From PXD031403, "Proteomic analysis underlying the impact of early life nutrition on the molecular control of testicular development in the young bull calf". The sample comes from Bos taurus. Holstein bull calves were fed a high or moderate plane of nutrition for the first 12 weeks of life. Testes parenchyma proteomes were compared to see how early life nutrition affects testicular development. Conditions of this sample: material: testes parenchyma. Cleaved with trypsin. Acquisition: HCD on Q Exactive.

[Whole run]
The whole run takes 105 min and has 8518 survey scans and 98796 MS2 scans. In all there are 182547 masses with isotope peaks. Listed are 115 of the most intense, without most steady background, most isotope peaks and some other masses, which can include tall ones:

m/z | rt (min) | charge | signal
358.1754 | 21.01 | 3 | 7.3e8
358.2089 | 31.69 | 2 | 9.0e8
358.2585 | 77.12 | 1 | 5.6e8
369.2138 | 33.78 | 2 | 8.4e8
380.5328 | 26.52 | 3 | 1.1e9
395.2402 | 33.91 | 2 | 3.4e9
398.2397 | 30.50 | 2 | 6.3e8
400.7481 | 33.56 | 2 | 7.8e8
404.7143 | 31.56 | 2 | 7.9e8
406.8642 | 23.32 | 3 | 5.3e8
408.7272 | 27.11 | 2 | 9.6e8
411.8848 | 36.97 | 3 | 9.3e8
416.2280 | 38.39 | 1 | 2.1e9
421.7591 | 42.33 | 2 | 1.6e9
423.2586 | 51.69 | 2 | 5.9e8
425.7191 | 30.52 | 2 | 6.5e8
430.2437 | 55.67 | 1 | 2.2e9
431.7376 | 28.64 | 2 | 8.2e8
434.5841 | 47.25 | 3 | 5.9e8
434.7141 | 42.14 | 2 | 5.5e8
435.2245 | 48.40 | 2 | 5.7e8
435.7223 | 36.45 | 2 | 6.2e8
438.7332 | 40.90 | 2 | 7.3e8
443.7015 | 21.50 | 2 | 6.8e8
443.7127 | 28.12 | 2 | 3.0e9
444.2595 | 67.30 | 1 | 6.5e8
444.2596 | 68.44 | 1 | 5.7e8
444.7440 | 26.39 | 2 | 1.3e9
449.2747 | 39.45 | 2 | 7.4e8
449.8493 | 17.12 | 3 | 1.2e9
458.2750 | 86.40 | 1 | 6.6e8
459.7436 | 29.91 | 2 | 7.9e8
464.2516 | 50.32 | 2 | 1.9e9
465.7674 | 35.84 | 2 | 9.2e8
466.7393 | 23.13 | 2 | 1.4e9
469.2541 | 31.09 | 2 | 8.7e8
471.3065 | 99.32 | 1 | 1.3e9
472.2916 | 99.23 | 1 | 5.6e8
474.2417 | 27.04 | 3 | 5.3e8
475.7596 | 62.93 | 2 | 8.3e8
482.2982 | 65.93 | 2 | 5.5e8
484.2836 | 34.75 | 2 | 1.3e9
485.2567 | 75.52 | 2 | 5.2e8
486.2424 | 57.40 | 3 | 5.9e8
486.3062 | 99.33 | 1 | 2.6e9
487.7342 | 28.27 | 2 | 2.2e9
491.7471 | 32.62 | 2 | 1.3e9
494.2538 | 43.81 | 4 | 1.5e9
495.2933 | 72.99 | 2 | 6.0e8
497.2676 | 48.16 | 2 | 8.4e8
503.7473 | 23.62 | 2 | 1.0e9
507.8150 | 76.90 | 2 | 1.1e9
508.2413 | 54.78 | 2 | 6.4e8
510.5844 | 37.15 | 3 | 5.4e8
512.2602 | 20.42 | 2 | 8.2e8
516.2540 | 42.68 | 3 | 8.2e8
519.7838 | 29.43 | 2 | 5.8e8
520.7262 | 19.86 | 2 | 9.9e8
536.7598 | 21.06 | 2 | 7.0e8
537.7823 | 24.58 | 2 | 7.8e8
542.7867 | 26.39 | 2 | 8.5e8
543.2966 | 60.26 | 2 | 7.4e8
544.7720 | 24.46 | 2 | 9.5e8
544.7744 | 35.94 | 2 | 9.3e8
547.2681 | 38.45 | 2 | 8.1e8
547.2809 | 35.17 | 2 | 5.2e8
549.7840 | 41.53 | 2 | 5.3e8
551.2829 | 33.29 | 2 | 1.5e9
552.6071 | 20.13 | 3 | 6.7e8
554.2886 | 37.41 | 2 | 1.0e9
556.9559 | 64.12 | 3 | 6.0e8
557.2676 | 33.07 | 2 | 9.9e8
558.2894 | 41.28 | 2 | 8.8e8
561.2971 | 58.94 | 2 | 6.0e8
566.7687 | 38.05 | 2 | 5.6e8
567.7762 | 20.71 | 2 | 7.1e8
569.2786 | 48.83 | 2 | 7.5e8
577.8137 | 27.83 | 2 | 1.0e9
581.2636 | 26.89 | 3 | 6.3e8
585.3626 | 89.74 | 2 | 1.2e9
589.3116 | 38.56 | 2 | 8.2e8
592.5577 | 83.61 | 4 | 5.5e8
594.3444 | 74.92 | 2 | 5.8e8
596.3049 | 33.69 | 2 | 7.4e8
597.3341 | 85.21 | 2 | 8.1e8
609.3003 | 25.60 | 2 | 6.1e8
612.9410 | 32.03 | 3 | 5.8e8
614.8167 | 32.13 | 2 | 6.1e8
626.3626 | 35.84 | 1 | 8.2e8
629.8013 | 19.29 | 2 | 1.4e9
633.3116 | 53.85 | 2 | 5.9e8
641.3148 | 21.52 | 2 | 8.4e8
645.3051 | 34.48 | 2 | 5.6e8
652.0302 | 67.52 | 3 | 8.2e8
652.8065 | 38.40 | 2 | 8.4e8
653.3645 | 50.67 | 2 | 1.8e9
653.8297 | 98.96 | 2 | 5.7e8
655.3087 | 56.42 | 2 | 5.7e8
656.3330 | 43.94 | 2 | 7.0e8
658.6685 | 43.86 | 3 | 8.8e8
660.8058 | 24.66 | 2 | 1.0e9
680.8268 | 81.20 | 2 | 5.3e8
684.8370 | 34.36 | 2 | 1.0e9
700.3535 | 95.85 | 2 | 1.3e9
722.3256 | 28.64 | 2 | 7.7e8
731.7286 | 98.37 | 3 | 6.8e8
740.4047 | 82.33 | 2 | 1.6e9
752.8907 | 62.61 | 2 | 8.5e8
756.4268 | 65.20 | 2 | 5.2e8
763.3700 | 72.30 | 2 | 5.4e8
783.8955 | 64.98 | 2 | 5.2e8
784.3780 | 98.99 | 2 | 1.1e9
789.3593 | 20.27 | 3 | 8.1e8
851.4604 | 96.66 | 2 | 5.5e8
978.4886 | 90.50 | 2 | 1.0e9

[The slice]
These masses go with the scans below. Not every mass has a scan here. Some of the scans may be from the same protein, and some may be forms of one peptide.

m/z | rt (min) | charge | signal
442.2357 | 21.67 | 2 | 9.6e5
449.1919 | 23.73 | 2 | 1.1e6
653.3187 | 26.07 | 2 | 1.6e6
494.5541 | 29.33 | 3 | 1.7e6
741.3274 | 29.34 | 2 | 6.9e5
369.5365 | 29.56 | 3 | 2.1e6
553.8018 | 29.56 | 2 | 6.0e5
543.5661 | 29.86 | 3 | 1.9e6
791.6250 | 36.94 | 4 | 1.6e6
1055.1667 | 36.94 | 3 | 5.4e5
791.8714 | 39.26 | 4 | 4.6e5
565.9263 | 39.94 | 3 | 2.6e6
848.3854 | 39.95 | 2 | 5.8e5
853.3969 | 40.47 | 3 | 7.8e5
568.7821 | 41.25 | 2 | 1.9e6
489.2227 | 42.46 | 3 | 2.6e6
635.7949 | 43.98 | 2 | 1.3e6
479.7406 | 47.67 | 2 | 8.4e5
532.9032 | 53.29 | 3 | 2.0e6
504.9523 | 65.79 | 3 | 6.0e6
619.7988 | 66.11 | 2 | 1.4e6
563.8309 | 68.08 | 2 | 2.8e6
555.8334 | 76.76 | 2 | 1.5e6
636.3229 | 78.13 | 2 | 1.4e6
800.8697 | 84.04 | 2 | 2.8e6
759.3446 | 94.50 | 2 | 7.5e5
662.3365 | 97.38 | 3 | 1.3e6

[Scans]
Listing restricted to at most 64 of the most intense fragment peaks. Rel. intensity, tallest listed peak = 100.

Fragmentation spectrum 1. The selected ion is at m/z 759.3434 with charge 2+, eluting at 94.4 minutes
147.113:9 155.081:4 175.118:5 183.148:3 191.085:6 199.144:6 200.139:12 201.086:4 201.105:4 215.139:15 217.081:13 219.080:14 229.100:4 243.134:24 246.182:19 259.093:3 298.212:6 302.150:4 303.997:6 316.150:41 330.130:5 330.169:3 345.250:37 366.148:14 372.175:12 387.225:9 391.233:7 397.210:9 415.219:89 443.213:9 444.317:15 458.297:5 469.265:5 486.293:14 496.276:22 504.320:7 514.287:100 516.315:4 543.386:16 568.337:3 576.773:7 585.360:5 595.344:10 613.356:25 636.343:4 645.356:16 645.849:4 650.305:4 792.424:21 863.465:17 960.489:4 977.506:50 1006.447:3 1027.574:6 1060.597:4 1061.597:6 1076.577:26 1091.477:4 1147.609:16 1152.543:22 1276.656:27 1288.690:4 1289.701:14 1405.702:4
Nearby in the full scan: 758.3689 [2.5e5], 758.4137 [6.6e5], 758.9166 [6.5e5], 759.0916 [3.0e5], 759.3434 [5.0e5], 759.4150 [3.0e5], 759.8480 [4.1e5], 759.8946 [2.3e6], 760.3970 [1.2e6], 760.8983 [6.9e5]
Proposed sequence: M[+15.9949]AFPC[+57.0215]FDEPLFK
Confidence in the match: 90%
Lower-ranked matches: none in contention
Protein: Endoplasmic reticulum aminopeptidase 2 (ERAP2, A6QPT7)
Assignments: 147.113 y1, 504.320 y4, 1152.543 y9, 576.773 y9 2+, 650.305 y10 2+, 219.080 b2, 366.148 b3, 155.081 b2-CH4SO, 302.150 b3-CH4SO, 191.085 a2
Looks chimeric with: IEEAVNAFEELVR, 2+, precursor 759.89. Ions: 175.118 y1, 243.134 b2, 372.175 b3, 443.213 b4, 516.315 y4, 645.356 y5, 792.424 y6, 863.465 y7, 977.506 y8, 1076.577 y9, 1147.609 y10, 1276.656 y11, 1405.702 y12

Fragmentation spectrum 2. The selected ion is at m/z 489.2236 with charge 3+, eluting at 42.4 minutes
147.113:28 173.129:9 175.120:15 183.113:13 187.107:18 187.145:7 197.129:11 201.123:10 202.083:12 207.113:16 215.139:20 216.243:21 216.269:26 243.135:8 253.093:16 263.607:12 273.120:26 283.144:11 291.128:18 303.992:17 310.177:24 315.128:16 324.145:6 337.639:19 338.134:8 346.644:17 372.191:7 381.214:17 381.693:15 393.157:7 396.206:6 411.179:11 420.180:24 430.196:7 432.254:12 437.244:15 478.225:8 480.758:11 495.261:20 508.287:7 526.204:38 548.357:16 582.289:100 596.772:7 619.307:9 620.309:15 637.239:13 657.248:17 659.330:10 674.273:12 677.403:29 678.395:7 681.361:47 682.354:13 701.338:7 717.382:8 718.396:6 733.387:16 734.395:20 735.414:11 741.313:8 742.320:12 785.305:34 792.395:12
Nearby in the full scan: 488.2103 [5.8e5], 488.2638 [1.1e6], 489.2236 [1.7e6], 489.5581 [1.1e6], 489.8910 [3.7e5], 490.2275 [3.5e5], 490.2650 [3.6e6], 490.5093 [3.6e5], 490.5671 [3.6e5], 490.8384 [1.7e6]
Proposed sequence: SWHDMQVSNAYK
Confidence in the match: 99%
Lower-ranked matches: none in contention
Protein: a variant or close relative of TPD52 like 2 (TPD52L2, A0A3Q1MQD7)
Assignments: 147.113 y1, 310.177 y2, 381.214 y3, 495.261 y4, 582.289 y5, 681.361 y6, 596.772 y10 2+, 411.179 b3, 526.204 b4, 263.607 b4 2+, 657.248 b5, 785.305 b6, 393.157 b6 2+, 478.225 y4-NH3, 792.395 y7-NH3, 396.206 y7-H2O 2+, 273.120 SNA internal, 372.191 VSNA internal

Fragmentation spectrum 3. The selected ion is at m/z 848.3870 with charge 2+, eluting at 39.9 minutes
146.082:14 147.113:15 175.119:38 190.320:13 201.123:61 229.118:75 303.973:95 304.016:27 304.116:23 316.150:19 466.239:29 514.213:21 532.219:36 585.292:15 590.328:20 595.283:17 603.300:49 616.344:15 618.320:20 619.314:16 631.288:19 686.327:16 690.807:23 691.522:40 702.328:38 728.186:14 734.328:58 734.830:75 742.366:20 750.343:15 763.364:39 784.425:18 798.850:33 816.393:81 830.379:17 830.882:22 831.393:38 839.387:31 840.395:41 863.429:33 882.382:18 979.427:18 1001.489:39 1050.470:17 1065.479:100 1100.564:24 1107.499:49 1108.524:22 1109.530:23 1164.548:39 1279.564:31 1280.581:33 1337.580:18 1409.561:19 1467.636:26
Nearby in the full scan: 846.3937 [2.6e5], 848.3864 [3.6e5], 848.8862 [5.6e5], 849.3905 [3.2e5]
Proposed sequence: VESTDVSDLM[+15.9949]HQYR
Confidence in the match: 99%
Lower-ranked matches: none in contention
Protein: Proteasome subunit beta type-8 (PSMB8, Q3T112)
Assignments: 175.119 y1, 466.239 y3, 603.300 y4, 750.343 y5, 863.429 y6, 1065.479 y8, 1164.548 y9, 1279.564 y10, 690.807 y11 2+, 1467.636 y12, 734.328 y12 2+, 798.850 y13 2+, 229.118 b2, 316.150 b3, 532.219 b5, 631.288 b6, 585.292 y4-H2O, 702.328 y12-CH4SO 2+, 514.213 b5-H2O, 201.123 a2, 839.387 precursor-H2O 2+, 304.116 STD internal, 734.830 y12 2+ iso1
Looks chimeric with: LQQHQSMPGTVTEGEDTDGGTLSR, 3+, precursor 848.73. Ions: 590.328 y6, 1050.470 y10, 1108.524 b10, 1337.580 y13

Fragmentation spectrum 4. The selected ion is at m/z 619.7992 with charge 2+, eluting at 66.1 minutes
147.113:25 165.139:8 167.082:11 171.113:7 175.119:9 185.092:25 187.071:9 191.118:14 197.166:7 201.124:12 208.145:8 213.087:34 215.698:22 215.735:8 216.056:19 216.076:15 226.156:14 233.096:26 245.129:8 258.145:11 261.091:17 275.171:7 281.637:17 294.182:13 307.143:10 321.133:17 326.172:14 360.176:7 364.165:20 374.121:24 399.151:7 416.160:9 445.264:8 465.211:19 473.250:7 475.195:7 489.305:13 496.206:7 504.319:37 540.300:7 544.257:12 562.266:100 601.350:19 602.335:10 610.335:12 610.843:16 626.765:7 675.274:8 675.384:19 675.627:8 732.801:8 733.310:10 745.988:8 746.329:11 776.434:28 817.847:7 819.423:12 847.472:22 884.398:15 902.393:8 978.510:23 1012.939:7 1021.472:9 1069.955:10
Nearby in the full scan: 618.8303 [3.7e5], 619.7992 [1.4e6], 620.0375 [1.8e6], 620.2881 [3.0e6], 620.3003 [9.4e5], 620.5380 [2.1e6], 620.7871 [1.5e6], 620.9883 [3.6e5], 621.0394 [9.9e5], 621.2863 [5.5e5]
Proposed sequence: EMMATWTLQK
Confidence in the match: 99%
Lower-ranked matches: none in contention
Protein: Endoplasmic reticulum aminopeptidase 2 (ERAP2, A6QPT7)
Assignments: 147.113 y1, 275.171 y2, 489.305 y4, 675.384 y5, 776.434 y6, 847.472 y7, 978.510 y8, 261.091 b2, 258.145 y2-NH3, 374.121 b3-H2O, 233.096 a2

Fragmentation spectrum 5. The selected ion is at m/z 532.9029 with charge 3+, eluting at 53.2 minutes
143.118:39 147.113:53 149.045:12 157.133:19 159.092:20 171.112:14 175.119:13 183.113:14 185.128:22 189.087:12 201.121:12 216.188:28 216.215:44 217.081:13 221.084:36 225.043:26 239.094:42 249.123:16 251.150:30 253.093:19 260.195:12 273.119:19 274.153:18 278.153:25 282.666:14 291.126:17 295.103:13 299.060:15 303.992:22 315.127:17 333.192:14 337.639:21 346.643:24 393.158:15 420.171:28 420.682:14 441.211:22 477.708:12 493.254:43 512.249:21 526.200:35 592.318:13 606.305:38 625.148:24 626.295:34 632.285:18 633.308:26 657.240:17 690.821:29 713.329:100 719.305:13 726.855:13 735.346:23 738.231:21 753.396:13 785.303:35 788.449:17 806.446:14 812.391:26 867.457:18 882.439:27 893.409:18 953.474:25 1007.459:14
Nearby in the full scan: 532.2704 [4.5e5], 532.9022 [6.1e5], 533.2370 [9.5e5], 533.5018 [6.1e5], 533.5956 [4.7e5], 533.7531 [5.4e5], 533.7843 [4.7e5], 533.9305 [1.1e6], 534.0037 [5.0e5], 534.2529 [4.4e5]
Proposed sequence: SWHDMQVSNAYMK
Confidence in the match: 99%
Lower-ranked matches: none in contention
Protein: TPD52 like 2 (TPD52L2, A0A3Q1MQD7)
Assignments: 147.113 y1, 278.153 y2, 441.211 y3, 512.249 y4, 626.295 y5, 713.329 y6, 812.391 y7, 526.200 b4, 657.240 b5, 785.303 b6, 393.158 b6 2+, 273.119 SNA internal, 159.092 imm W
Looks chimeric with: LHNQVNGTEWSWK, 3+, precursor 533.60. Ions: 251.150 b2, 333.192 y2, 493.254 b4, 592.318 b5, 606.305 y4, 735.346 y5, 893.409 y7, 1007.459 y8

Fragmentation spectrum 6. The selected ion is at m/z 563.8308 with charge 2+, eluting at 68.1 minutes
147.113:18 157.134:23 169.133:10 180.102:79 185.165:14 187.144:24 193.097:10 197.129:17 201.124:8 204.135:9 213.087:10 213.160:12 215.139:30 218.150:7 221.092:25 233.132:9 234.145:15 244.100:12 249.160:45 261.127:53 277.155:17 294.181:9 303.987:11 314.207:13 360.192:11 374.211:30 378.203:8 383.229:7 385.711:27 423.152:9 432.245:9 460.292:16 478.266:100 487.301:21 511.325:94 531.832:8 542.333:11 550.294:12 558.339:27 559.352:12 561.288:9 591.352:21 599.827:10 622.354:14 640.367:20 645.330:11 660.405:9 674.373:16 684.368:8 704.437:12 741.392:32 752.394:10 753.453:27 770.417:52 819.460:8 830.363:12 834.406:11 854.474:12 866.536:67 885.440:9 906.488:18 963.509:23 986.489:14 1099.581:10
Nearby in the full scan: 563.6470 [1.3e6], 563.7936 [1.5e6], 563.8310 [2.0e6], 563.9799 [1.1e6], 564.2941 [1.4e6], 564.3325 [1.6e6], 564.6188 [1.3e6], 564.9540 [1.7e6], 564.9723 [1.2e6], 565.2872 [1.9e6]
Proposed sequence: IM[+15.9949]LLEPPVAK
Confidence in the match: 99%
Lower-ranked matches: none in contention
Protein: Protein SON (SON, F1MYN8)
Assignments: 147.113 y1, 218.150 y2, 511.325 y5, 640.367 y6, 753.453 y7, 866.536 y8, 261.127 b2, 374.211 b3, 201.124 y2-NH3, 622.354 y6-H2O, 197.129 b2-CH4SO, 233.132 a2, 531.832 precursor-CH4SO 2+, 294.181 PPV internal
Looks chimeric with: IREVADGLC[+57.0215]LEVEGK, 3+, precursor 563.29. Ions: 204.135 y2, 432.245 y4, 561.288 y5, 674.373 y6, 684.368 b6, 741.392 b7, 834.406 y7, 854.474 b8

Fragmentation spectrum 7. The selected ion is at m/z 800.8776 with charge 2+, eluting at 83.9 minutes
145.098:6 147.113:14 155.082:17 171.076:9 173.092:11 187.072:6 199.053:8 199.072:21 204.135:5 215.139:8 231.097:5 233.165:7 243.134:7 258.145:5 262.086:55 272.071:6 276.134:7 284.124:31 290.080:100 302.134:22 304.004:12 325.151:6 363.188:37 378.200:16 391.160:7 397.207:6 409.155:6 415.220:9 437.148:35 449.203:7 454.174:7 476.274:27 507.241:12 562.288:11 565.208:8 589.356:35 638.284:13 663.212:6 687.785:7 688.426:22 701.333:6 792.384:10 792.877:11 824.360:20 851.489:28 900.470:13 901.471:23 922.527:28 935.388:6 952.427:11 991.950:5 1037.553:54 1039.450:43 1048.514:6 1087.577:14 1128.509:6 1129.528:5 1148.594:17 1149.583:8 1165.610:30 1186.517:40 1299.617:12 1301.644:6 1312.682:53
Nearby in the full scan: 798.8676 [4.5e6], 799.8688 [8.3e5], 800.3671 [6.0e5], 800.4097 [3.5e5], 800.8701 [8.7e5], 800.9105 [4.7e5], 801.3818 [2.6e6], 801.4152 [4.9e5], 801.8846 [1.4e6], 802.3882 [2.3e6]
Proposed sequence: ATELFSQWMESSGK
Confidence in the match: 90%
Lower-ranked matches: none in contention
Protein: Endoplasmic reticulum aminopeptidase 2 (ERAP2, A6QPT7)
Assignments: 147.113 y1, 204.135 y2, 378.200 y4, 507.241 y5, 638.284 y6, 824.360 y7, 952.427 y8, 1039.450 y9, 1186.517 y10, 1299.617 y11, 173.092 b2, 302.134 b3, 415.220 b4, 562.288 b5, 935.388 y8-NH3, 155.082 b2-H2O, 284.124 b3-H2O, 397.207 b4-H2O, 145.098 a2

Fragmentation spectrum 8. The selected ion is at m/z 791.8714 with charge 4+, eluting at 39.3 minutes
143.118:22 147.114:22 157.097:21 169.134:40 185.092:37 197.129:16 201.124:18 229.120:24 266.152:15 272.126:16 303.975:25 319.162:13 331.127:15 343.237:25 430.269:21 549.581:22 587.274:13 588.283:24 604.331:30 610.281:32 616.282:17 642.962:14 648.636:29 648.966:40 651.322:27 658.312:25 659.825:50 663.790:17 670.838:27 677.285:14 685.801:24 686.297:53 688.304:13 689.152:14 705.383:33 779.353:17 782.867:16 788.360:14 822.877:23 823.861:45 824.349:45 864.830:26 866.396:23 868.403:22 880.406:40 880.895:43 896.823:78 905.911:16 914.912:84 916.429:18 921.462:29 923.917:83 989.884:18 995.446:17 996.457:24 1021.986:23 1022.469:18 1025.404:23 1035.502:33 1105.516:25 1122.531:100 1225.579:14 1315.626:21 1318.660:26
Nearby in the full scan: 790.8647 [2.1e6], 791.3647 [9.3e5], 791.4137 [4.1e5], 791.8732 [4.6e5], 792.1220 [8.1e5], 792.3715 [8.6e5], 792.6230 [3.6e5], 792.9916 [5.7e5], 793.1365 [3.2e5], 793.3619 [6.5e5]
Proposed sequence: SPSPSSPAAVN[+0.9840]HHSSSDISPVSNESTSSSPVK
Confidence in the match: 70%
Lower-ranked matches: none in contention
Protein: Peroxisomal membrane protein PEX14 (PEX14, A0AAA9S740), if the peptide is right
Assignments: 147.114 y1, 343.237 y3, 430.269 y4, 604.331 y6, 705.383 y7, 921.462 y9, 1035.502 y10, 1122.531 y11, 1318.660 y13, 659.825 y13 2+, 185.092 b2, 272.126 b3, 996.457 b11, 823.861 b17 2+, 549.581 b17 3+, 880.406 b18 2+, 587.274 b18 3+, 923.917 b19 2+, 616.282 b19 3+, 648.636 b20 3+, 1021.986 b21 2+, 1105.516 y11-NH3, 651.322 y13-NH3 2+, 914.912 b19-H2O 2+, 157.097 a2, 169.134 PV-CO internal, 197.129 PV internal, 201.124 IS internal, 229.120 DI internal, 331.127 SNE internal, 648.966 b20 3+ iso1

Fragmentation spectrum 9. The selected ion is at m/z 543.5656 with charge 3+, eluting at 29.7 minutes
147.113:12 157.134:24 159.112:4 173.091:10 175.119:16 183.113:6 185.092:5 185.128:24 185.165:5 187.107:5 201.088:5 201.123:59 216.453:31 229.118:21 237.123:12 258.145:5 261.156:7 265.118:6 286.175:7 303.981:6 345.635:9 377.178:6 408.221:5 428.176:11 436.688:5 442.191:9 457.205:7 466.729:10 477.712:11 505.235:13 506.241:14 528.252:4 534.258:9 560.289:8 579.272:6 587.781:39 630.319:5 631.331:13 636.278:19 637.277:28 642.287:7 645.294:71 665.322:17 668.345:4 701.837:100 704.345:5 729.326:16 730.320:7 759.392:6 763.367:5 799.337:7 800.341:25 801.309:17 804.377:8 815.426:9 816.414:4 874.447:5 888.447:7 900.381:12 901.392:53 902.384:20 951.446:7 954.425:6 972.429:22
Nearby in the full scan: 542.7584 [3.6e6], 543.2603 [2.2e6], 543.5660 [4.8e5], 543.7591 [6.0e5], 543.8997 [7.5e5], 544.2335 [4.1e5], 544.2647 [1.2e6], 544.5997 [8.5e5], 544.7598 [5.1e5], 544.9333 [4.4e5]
Proposed sequence: SWHDM[+15.9949]QVSNAYM[+15.9949]K
Confidence in the match: 90%
Lower-ranked matches: none in contention
Protein: TPD52 like 2 (TPD52L2, A0A3Q1MQD7)
Assignments: 147.113 y1, 457.205 y3, 528.252 y4, 642.287 y5, 729.326 y6, 801.309 b6, 900.381 b7
Looks chimeric with: IATYMQSDR, 2+, precursor 542.76. Ions: 175.119 y1, 185.128 b2, 286.175 b3, 377.178 y3, 505.235 y4, 636.278 y5

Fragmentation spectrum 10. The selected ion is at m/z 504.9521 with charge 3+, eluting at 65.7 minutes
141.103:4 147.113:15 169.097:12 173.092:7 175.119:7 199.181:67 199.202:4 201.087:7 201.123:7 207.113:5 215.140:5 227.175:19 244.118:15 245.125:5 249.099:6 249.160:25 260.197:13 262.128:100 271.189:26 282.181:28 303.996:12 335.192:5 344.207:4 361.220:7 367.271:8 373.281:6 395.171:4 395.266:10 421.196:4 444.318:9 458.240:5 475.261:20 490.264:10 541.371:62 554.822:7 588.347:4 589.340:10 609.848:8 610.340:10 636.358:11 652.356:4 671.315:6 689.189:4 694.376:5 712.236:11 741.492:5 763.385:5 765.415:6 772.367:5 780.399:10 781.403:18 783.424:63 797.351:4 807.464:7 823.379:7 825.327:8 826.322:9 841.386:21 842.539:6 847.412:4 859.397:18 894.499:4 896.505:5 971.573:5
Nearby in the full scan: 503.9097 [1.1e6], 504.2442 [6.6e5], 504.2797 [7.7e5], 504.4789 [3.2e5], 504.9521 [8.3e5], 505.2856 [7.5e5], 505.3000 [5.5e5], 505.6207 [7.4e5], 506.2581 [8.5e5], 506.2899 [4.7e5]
Proposed sequence: YLQHETSIPALLK
Confidence in the match: 99%
Lower-ranked matches: none in contention
Protein: Endoplasmic reticulum aminopeptidase 2 (ERAP2, A6QPT7)
Assignments: 147.113 y1, 260.197 y2, 373.281 y3, 444.318 y4, 541.371 y5, 271.189 y5 2+, 741.492 y7, 842.539 y8, 971.573 y9, 554.822 y10 2+, 671.315 b5, 772.367 b6, 859.397 b7, 609.848 y11-H2O 2+, 610.340 y11-NH3 2+, 841.386 b7-H2O, 421.196 b7-H2O 2+, 249.160 a2, 282.181 IPA internal, 395.171 QHE internal, 395.266 IPAL internal
Looks chimeric with: LIFSTITSK, 2+, precursor 505.30. Ions: 227.175 b2, 335.192 y3, 636.358 y6, 783.424 y7, 896.505 y8

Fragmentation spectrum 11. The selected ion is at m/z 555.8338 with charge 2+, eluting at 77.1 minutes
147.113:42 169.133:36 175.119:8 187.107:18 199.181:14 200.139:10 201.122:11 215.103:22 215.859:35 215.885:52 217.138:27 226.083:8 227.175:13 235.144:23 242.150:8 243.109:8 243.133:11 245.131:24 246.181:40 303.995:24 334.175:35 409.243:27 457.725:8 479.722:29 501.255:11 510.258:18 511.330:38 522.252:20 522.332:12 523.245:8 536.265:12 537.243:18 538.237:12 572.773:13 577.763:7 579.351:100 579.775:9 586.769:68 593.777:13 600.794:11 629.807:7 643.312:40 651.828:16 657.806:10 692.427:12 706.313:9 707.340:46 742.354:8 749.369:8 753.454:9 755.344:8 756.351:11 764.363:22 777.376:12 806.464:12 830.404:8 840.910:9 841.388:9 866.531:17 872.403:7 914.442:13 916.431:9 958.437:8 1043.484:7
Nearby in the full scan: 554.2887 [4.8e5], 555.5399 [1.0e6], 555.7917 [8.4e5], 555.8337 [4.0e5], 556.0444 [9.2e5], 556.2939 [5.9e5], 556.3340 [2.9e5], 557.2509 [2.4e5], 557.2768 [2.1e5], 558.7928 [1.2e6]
Compared with scan 6, this peptide measures about 15.99 Da lighter. Recurring here: scan 6's y1, y5, y7 and y8. Shifted by that mass: scan 6's b2 to 245.131.
Proposed sequence: IMLLEPPVAK
Confidence in the match: 90%
Lower-ranked matches: none in contention
Protein: Protein SON (SON, F1MYN8)
Assignments: 147.113 y1, 511.330 y5, 753.454 y7, 866.531 y8, 245.131 b2, 200.139 y2-H2O, 201.122 y2-NH3, 217.138 a2

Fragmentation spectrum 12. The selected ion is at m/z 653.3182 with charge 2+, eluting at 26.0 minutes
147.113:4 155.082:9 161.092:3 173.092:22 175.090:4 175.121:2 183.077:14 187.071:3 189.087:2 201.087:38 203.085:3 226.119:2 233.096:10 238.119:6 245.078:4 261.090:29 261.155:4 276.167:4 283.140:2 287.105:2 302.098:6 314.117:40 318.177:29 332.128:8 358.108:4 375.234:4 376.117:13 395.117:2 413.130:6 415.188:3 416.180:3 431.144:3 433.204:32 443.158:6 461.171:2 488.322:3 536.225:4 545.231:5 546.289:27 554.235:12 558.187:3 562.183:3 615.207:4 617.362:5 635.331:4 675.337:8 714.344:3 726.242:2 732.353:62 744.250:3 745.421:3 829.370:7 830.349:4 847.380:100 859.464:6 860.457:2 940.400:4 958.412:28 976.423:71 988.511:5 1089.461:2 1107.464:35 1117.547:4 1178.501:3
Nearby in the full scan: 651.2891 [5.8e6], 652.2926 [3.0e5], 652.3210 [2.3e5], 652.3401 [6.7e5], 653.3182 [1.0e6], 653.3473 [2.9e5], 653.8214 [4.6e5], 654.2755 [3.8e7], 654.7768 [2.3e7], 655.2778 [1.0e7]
Proposed sequence: TSEENQELVTR
Confidence in the match: 90%
Lower-ranked matches: none in contention
Protein: Autophagy related 16 like 1 (ATG16L1, E1BGS8)
Assignments: 175.121 y1, 276.167 y2, 375.234 y3, 488.322 y4, 617.362 y5, 745.421 y6, 859.464 y7, 988.511 y8, 1117.547 y9, 189.087 b2, 161.092 a2
Looks chimeric with: EAMEDGEIDGNK, 2+, precursor 654.27. Ions: 147.113 y1, 201.087 b2, 261.155 y2, 318.177 y3, 332.128 b3, 433.204 y4, 461.171 b4, 546.289 y5, 732.353 y7, 847.380 y8, 976.423 y9, 1107.464 y10, 1178.501 y11

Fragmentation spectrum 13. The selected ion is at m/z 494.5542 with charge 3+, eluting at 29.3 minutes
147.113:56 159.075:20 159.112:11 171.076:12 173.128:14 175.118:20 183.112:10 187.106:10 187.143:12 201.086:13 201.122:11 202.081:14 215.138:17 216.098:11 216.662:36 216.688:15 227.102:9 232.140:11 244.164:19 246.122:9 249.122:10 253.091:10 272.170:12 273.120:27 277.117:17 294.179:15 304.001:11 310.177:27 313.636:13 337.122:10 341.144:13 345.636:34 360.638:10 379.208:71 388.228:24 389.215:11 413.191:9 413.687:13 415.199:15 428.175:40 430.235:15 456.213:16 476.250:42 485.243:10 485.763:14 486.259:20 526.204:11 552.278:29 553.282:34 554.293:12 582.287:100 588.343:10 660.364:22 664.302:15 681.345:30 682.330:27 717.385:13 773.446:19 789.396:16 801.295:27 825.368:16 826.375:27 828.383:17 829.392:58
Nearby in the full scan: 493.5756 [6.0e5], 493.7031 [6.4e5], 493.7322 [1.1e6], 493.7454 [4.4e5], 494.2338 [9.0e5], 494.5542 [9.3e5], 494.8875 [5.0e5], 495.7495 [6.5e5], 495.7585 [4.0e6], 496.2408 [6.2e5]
Against scan 2, the neutral mass is about 15.99 Da heavier. Recurring here: that scan's b4, y1, y2 and y5. Shifted by that mass: scan 2's b6 to 801.295.
Proposed sequence: SWHDM[+15.9949]QVSNAYK
Confidence in the match: 99%
Lower-ranked matches: none in contention
Protein: a variant or close relative of TPD52 like 2 (TPD52L2, A0A3Q1MQD7)
Assignments: 147.113 y1, 310.177 y2, 582.287 y5, 526.204 b4, 337.122 b5 2+, 801.295 b6, 246.122 a2, 273.120 SNA internal

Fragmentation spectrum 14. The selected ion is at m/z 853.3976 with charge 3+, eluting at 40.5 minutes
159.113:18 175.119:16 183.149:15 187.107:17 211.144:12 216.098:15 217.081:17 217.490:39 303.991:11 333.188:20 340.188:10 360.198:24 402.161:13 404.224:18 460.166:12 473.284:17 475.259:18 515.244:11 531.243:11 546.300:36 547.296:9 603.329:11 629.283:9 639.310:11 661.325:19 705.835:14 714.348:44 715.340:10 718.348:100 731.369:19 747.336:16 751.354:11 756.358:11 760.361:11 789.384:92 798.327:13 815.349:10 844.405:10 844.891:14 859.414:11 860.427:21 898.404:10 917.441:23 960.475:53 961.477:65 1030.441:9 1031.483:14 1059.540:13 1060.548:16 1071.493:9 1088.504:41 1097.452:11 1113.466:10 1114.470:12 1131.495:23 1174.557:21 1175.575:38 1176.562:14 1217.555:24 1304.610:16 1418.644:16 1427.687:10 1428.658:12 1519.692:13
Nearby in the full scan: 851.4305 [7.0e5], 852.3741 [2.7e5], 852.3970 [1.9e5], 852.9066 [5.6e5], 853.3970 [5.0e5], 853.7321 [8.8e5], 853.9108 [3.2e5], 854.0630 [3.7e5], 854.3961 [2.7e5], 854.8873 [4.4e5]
Proposed sequence: SEGQLNGETNTPIEGNQAGDAAASAR
Confidence in the match: 99%
Lower-ranked matches: none in contention
Protein: Protein SON (SON, F1MYN8)
Assignments: 175.119 y1, 333.188 y3, 404.224 y4, 475.259 y5, 546.300 y6, 661.325 y7, 718.348 y8, 789.384 y9, 917.441 y10, 1031.483 y11, 1088.504 y12, 1217.555 y13, 1427.687 y15, 714.348 y15 2+, 217.081 b2, 402.161 b4, 515.244 b5, 629.283 b6, 815.349 b8, 1030.441 b10, 1131.495 b11, 1071.493 y12-NH3, 705.835 y15-NH3 2+, 756.358 y16-NH3 2+, 798.327 b8-NH3, 1113.466 b11-H2O, 1114.470 b11-NH3, 183.149 PI-CO internal, 211.144 PI internal, 216.098 TN internal, 340.188 PIE internal, 639.310 PIEGNQ internal
Looks chimeric with: SVTNEDVTQEELGGAR, 2+, precursor 852.91. Ions: 187.107 b2, 360.198 y4, 473.284 y5, 531.243 b5, 731.369 y7, 960.475 y9, 1059.540 y10

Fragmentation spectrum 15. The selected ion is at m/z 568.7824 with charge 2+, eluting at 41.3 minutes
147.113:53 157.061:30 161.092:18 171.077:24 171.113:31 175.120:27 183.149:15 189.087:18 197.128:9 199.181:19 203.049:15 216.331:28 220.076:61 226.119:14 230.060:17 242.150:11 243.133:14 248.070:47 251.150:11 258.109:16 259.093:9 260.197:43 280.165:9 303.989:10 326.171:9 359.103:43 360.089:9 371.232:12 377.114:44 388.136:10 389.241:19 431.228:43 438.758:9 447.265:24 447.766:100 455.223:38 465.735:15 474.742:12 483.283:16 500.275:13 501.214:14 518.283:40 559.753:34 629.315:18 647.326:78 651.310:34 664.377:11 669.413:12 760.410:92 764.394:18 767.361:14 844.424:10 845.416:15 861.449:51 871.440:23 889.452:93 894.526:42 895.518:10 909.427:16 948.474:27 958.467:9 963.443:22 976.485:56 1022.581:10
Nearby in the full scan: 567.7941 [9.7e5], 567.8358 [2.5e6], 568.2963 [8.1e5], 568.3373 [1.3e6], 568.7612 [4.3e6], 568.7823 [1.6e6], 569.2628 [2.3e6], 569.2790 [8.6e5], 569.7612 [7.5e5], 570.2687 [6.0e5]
Proposed sequence: TSSPIDQFNK
Confidence in the match: 99%
Lower-ranked matches: none in contention
Protein: Endoplasmic reticulum aminopeptidase 2 (ERAP2, A6QPT7)
Assignments: 147.113 y1, 651.310 y5, 764.394 y6, 861.449 y7, 431.228 y7 2+, 948.474 y8, 474.742 y8 2+, 189.087 b2, 844.424 y7-NH3, 465.735 y8-H2O 2+, 171.077 b2-H2O, 258.109 b3-H2O, 161.092 a2

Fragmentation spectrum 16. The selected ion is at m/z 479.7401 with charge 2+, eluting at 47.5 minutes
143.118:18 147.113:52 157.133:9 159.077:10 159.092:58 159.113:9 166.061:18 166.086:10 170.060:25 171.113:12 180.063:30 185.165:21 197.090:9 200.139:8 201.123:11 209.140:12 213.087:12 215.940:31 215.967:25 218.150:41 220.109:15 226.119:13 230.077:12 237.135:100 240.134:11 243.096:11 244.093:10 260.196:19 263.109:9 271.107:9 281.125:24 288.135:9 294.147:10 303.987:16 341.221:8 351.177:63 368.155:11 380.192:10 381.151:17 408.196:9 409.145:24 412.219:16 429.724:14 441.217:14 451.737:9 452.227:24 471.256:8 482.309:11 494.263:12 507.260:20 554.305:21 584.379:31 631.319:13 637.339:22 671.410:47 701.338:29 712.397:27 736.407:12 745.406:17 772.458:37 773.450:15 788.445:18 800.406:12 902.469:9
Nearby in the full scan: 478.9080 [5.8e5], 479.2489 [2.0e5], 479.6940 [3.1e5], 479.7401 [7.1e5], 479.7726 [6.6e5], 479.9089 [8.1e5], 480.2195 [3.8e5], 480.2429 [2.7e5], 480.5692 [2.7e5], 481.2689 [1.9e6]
Proposed sequence: ASVM[+15.9949]LFM[+15.9949]K
Confidence in the match: 99%
Lower-ranked matches: none in contention
Protein: Glutaredoxin-3 (GLRX3, Q58DA7)
Assignments: 147.113 y1, 294.147 y2, 441.217 y3, 554.305 y4, 701.338 y5, 800.406 y6, 159.077 b2, 637.339 y5-CH4SO, 736.407 y6-CH4SO, 240.134 b3-H2O

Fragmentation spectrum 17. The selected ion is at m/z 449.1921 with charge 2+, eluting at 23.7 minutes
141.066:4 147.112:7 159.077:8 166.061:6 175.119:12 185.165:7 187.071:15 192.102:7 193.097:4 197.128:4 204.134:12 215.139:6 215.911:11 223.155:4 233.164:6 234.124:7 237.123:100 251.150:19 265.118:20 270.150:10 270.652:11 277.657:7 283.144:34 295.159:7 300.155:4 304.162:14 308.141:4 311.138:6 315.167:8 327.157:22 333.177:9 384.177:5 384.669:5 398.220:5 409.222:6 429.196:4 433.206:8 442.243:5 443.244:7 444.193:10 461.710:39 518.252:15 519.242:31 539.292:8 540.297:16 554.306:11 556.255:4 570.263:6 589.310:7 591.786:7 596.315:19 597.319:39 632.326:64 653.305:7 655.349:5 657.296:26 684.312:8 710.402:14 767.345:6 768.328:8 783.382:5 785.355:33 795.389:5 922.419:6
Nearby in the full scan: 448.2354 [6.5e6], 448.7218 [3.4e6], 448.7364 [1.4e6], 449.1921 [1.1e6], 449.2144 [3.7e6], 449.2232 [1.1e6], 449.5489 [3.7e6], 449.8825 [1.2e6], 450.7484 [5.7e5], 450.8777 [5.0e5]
Proposed sequence: EDPM[+15.9949]SFR
Confidence in the match: 90%
Lower-ranked matches: none in contention
Protein: Protein transport protein Sec23B (SEC23B, Q3SZN2)
Assignments: 175.119 y1, 409.222 y3, 556.255 y4, 653.305 y5, 327.157 y5 2+, 768.328 y6, 384.669 y6 2+, 589.310 y5-CH4SO, 295.159 y5-CH4SO 2+
Looks chimeric with: YFLHQSHEER, 3+, precursor 449.21. Ions: 304.162 y2, 311.138 b2, 433.206 y3, 570.263 y4, 657.296 y5, 785.355 y6, 922.419 y7

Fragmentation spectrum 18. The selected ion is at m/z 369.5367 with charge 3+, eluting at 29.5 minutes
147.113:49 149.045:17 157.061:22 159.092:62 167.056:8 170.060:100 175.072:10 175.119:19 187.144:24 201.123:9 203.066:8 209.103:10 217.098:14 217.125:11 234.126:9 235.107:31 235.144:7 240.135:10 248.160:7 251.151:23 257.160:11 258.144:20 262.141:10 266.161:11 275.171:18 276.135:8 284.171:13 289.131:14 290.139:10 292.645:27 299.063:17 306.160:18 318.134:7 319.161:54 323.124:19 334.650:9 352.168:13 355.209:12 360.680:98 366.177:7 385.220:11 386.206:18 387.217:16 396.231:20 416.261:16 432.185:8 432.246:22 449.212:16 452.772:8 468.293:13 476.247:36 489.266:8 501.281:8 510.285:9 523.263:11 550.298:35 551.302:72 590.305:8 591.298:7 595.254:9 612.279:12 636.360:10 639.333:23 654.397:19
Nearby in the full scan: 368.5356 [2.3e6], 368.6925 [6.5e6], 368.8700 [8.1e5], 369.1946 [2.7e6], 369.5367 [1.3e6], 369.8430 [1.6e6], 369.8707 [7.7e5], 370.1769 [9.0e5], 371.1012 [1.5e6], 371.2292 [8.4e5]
Proposed sequence: SDLHSVLAHK
Confidence in the match: 90%
Lower-ranked matches: none in contention
Protein: Autophagy related 16 like 1 (ATG16L1, E1BGS8)
Assignments: 147.113 y1, 284.171 y2, 355.209 y3, 468.293 y4, 654.397 y6, 396.231 y7 2+, 452.772 y8 2+, 510.285 y9 2+, 203.066 b2, 266.161 y2-H2O, 501.281 y9-H2O 2+, 175.072 a2

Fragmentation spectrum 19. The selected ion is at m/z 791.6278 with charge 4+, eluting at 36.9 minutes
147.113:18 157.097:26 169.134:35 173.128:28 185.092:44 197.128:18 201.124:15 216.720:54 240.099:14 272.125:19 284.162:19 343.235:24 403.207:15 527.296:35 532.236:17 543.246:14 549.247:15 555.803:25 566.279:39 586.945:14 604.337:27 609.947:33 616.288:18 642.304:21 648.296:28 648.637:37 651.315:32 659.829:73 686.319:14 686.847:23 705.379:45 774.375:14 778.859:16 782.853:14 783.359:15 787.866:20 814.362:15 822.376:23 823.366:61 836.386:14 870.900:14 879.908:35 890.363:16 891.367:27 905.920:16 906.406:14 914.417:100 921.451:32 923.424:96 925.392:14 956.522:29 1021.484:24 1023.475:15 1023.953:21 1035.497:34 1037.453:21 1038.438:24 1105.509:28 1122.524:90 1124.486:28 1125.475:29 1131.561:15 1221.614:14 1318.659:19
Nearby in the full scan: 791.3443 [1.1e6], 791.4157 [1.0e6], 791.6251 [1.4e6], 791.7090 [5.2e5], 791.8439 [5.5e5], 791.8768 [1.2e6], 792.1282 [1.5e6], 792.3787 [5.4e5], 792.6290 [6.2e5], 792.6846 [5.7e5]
Proposed sequence: SPSPSSPAAVNHHSSSDISPVSNESTSSSPVK
Confidence in the match: 90%
Lower-ranked matches: none in contention
Protein: Peroxisomal membrane protein PEX14 (PEX14, A0AAA9S740)
Assignments: 147.113 y1, 343.235 y3, 604.337 y6, 705.379 y7, 921.451 y9, 1035.497 y10, 1122.524 y11, 1318.659 y13, 659.829 y13 2+, 185.092 b2, 272.125 b3, 543.246 b6, 823.366 b17 2+, 549.247 b17 3+, 879.908 b18 2+, 586.945 b18 3+, 923.424 b19 2+, 1021.484 b21 2+, 1105.509 y11-NH3, 651.315 y13-NH3 2+, 814.362 b17-H2O 2+, 870.900 b18-H2O 2+, 914.417 b19-H2O 2+, 157.097 a2, 169.134 PV-CO internal, 173.128 IS-CO internal, 197.128 PV internal, 201.124 IS internal, 284.162 SPV internal

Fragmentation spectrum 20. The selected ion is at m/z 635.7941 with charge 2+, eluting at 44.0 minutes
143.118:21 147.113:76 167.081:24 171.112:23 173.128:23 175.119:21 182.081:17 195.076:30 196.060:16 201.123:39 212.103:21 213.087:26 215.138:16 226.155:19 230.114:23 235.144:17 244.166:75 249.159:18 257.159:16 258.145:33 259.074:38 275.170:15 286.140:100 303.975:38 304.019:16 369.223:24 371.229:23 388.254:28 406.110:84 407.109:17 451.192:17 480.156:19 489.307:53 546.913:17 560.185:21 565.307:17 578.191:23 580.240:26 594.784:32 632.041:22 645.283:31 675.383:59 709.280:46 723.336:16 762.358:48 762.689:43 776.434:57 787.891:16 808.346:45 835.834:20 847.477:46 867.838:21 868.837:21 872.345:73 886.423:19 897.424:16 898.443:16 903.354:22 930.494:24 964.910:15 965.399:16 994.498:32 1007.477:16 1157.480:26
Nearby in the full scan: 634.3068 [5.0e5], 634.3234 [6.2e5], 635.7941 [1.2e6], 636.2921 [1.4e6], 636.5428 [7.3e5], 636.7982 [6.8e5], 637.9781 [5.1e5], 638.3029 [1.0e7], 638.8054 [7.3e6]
Against scan 4, the neutral mass is about 31.99 Da heavier. The peaks in common include that scan's y1, y2, y4, y5, y6 and y7.
Proposed sequence: EM[+15.9949]M[+15.9949]ATWTLQK
Confidence in the match: 99%
Lower-ranked matches: none in contention
Protein: Endoplasmic reticulum aminopeptidase 2 (ERAP2, A6QPT7)
Assignments: 147.113 y1, 275.170 y2, 388.254 y3, 489.307 y4, 675.383 y5, 776.434 y6, 847.477 y7, 994.498 y8, 257.159 y2-H2O, 258.145 y2-NH3, 371.229 y3-NH3, 213.087 b2-CH4SO, 259.074 b2-H2O, 406.110 b3-H2O, 578.191 b5-H2O
Looks chimeric with: LGDLYEEEM[+15.9949]R, 2+, precursor 635.78. Ions: 171.112 b2, 175.119 y1, 286.140 b3, 580.240 y4, 709.280 y5, 872.345 y6, 1157.480 y9

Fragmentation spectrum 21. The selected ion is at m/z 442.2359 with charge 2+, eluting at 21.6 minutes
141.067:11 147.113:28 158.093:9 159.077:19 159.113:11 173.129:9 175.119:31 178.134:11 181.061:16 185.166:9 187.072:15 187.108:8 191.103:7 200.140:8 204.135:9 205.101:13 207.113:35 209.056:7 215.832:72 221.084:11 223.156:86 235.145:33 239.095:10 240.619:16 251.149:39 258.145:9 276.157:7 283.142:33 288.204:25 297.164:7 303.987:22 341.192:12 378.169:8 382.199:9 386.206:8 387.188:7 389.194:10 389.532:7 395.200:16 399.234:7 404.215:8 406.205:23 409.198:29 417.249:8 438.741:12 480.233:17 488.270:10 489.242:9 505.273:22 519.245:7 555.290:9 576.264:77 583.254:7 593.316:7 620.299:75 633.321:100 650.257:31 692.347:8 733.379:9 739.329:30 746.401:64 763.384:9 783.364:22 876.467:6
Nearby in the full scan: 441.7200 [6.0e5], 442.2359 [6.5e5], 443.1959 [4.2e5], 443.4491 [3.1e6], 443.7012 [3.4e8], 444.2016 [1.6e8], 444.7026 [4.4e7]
Proposed sequence: HISEELR
Confidence in the match: 95%
Lower-ranked matches: none in contention
Protein: Autophagy related 16 like 1 (ATG16L1, E1BGS8)
Assignments: 175.119 y1, 288.204 y2, 417.249 y3, 633.321 y5, 746.401 y6, 251.149 b2, 158.093 y1-NH3, 399.234 y3-H2O, 223.156 a2
Looks chimeric with: VYDVSSGR, 2+, precursor 441.72. Ions: 378.169 b3, 406.205 y4, 505.273 y5, 620.299 y6, 783.364 y7

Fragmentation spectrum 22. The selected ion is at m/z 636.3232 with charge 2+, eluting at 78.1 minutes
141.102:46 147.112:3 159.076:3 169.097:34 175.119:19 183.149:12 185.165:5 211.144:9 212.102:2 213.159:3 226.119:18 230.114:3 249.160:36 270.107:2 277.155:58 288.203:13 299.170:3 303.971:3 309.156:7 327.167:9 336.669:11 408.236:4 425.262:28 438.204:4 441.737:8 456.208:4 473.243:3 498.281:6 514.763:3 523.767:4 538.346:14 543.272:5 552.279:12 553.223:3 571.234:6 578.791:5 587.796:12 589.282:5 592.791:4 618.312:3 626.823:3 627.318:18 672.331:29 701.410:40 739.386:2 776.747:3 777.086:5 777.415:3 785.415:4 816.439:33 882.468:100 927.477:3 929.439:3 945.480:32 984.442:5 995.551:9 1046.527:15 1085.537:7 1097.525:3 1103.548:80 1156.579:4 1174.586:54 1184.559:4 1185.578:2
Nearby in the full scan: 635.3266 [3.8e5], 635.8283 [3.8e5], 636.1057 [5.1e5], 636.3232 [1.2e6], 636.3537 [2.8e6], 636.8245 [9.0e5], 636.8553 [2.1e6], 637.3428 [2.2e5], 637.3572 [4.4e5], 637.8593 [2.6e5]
Proposed sequence: PAGTEDYIHIR
Confidence in the match: 99%
Lower-ranked matches: none in contention
Protein: Eukaryotic translation initiation factor 1 (EIF1, Q5E938)
Assignments: 175.119 y1, 288.203 y2, 425.262 y3, 538.346 y4, 701.410 y5, 816.439 y6, 945.480 y7, 473.243 y7 2+, 1046.527 y8, 523.767 y8 2+, 1103.548 y9, 552.279 y9 2+, 1174.586 y10, 587.796 y10 2+, 169.097 b2, 226.119 b3, 327.167 b4, 456.208 b5, 571.234 b6, 984.442 b9, 1097.525 b10, 408.236 y3-NH3, 927.477 y7-H2O, 514.763 y8-H2O 2+, 1085.537 y9-H2O, 543.272 y9-H2O 2+, 1156.579 y10-H2O, 578.791 y10-H2O 2+, 309.156 b4-H2O, 553.223 b6-H2O, 141.102 a2, 299.170 a4, 627.318 precursor-H2O 2+, 159.076 GT internal, 212.102 AGT-H2O internal, 230.114 AGT internal, 249.160 YI-CO internal, 277.155 YI internal

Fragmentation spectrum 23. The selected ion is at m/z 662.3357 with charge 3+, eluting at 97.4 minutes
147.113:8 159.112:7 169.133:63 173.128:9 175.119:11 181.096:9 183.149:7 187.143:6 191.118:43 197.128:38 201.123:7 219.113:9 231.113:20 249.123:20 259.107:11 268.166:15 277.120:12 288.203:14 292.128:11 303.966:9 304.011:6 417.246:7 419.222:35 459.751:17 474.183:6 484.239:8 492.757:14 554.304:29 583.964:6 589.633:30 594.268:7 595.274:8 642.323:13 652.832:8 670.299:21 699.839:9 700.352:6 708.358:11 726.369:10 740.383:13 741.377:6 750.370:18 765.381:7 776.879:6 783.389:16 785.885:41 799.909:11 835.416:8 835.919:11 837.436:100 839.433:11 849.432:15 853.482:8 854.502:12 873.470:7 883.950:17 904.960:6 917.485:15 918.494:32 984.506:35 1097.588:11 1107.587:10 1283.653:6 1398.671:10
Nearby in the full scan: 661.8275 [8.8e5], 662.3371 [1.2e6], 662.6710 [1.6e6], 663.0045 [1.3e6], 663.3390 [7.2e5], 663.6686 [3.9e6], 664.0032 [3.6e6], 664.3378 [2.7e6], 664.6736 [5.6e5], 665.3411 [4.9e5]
Proposed sequence: AFPVATN[+0.9840]GEIFPWHELR
Confidence in the match: 99%
Lower-ranked matches: none in contention
Protein: Endoplasmic reticulum aminopeptidase 2 (ERAP2, A6QPT7)
Assignments: 175.119 y1, 288.203 y2, 417.246 y3, 554.304 y4, 740.383 y5, 837.436 y6, 419.222 y6 2+, 984.506 y7, 492.757 y7 2+, 1097.588 y8, 1283.653 y10, 642.323 y10 2+, 1398.671 y11, 699.839 y11 2+, 750.370 y12 2+, 785.885 y13 2+, 835.416 y14 2+, 883.950 y15 2+, 589.633 y15 3+, 219.113 b2, 484.239 y7-NH3 2+, 776.879 y13-H2O 2+, 191.118 a2, 169.133 PV-CO internal, 197.128 PV internal, 268.166 PVA internal, 835.919 y14 2+ iso1

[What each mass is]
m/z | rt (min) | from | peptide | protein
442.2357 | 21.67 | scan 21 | HISEELR | ATG16L1
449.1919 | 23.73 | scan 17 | EDPM[+15.9949]SFR | SEC23B
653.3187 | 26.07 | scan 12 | TSEENQELVTR | ATG16L1
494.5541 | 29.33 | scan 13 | SWHDM[+15.9949]QVSNAYK | a variant or close relative of TPD52L2
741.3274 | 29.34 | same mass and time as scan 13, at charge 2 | SWHDM[+15.9949]QVSNAYK | a variant or close relative of TPD52L2
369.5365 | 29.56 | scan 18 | SDLHSVLAHK | ATG16L1
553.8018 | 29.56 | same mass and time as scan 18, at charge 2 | SDLHSVLAHK | ATG16L1
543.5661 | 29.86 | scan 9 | SWHDM[+15.9949]QVSNAYM[+15.9949]K | TPD52L2
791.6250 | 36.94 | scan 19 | SPSPSSPAAVNHHSSSDISPVSNESTSSSPVK | PEX14
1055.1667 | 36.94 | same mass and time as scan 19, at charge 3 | SPSPSSPAAVNHHSSSDISPVSNESTSSSPVK | PEX14
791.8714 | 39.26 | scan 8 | SPSPSSPAAVN[+0.9840]HHSSSDISPVSNESTSSSPVK (uncertain) | PEX14, if the peptide is right
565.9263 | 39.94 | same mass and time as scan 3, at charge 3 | VESTDVSDLM[+15.9949]HQYR | PSMB8
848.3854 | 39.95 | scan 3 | VESTDVSDLM[+15.9949]HQYR | PSMB8
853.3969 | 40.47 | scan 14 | SEGQLNGETNTPIEGNQAGDAAASAR | SON
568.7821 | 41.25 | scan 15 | TSSPIDQFNK | ERAP2
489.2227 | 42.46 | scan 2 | SWHDMQVSNAYK | a variant or close relative of TPD52L2
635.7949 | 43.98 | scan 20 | EM[+15.9949]M[+15.9949]ATWTLQK | ERAP2
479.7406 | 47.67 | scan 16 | ASVM[+15.9949]LFM[+15.9949]K | GLRX3
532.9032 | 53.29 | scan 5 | SWHDMQVSNAYMK | TPD52L2
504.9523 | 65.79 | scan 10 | YLQHETSIPALLK | ERAP2
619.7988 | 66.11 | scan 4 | EMMATWTLQK | ERAP2
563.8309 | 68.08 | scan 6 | IM[+15.9949]LLEPPVAK | SON
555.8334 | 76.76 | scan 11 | IMLLEPPVAK | SON
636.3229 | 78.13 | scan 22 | PAGTEDYIHIR | EIF1
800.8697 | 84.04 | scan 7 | ATELFSQWMESSGK | ERAP2
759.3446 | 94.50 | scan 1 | M[+15.9949]AFPC[+57.0215]FDEPLFK | ERAP2
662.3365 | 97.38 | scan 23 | AFPVATN[+0.9840]GEIFPWHELR | ERAP2

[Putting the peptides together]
- Scans 1, 4, 7, 10, 15, 20 and 23: 6 peptides of Endoplasmic reticulum aminopeptidase 2 (ERAP2, A6QPT7). These scans cover residues 33-42, 46-62, 200-211, 530-539, 680-692 and 764-777 of its 954 residues.
- Scans 2, 5, 9 and 13: 2 peptides of TPD52 like 2 (TPD52L2, A0A3Q1MQD7) or of its close relatives.
- Scans 6, 11 and 14: 2 peptides of Protein SON (SON, F1MYN8). These scans cover residues 29-54 and 287-296 of its 2422 residues.
- Scans 12, 18 and 21: 3 peptides of Autophagy related 16 like 1 (ATG16L1, E1BGS8). These scans cover residues 16-22, 46-55 and 183-193 of its 623 residues.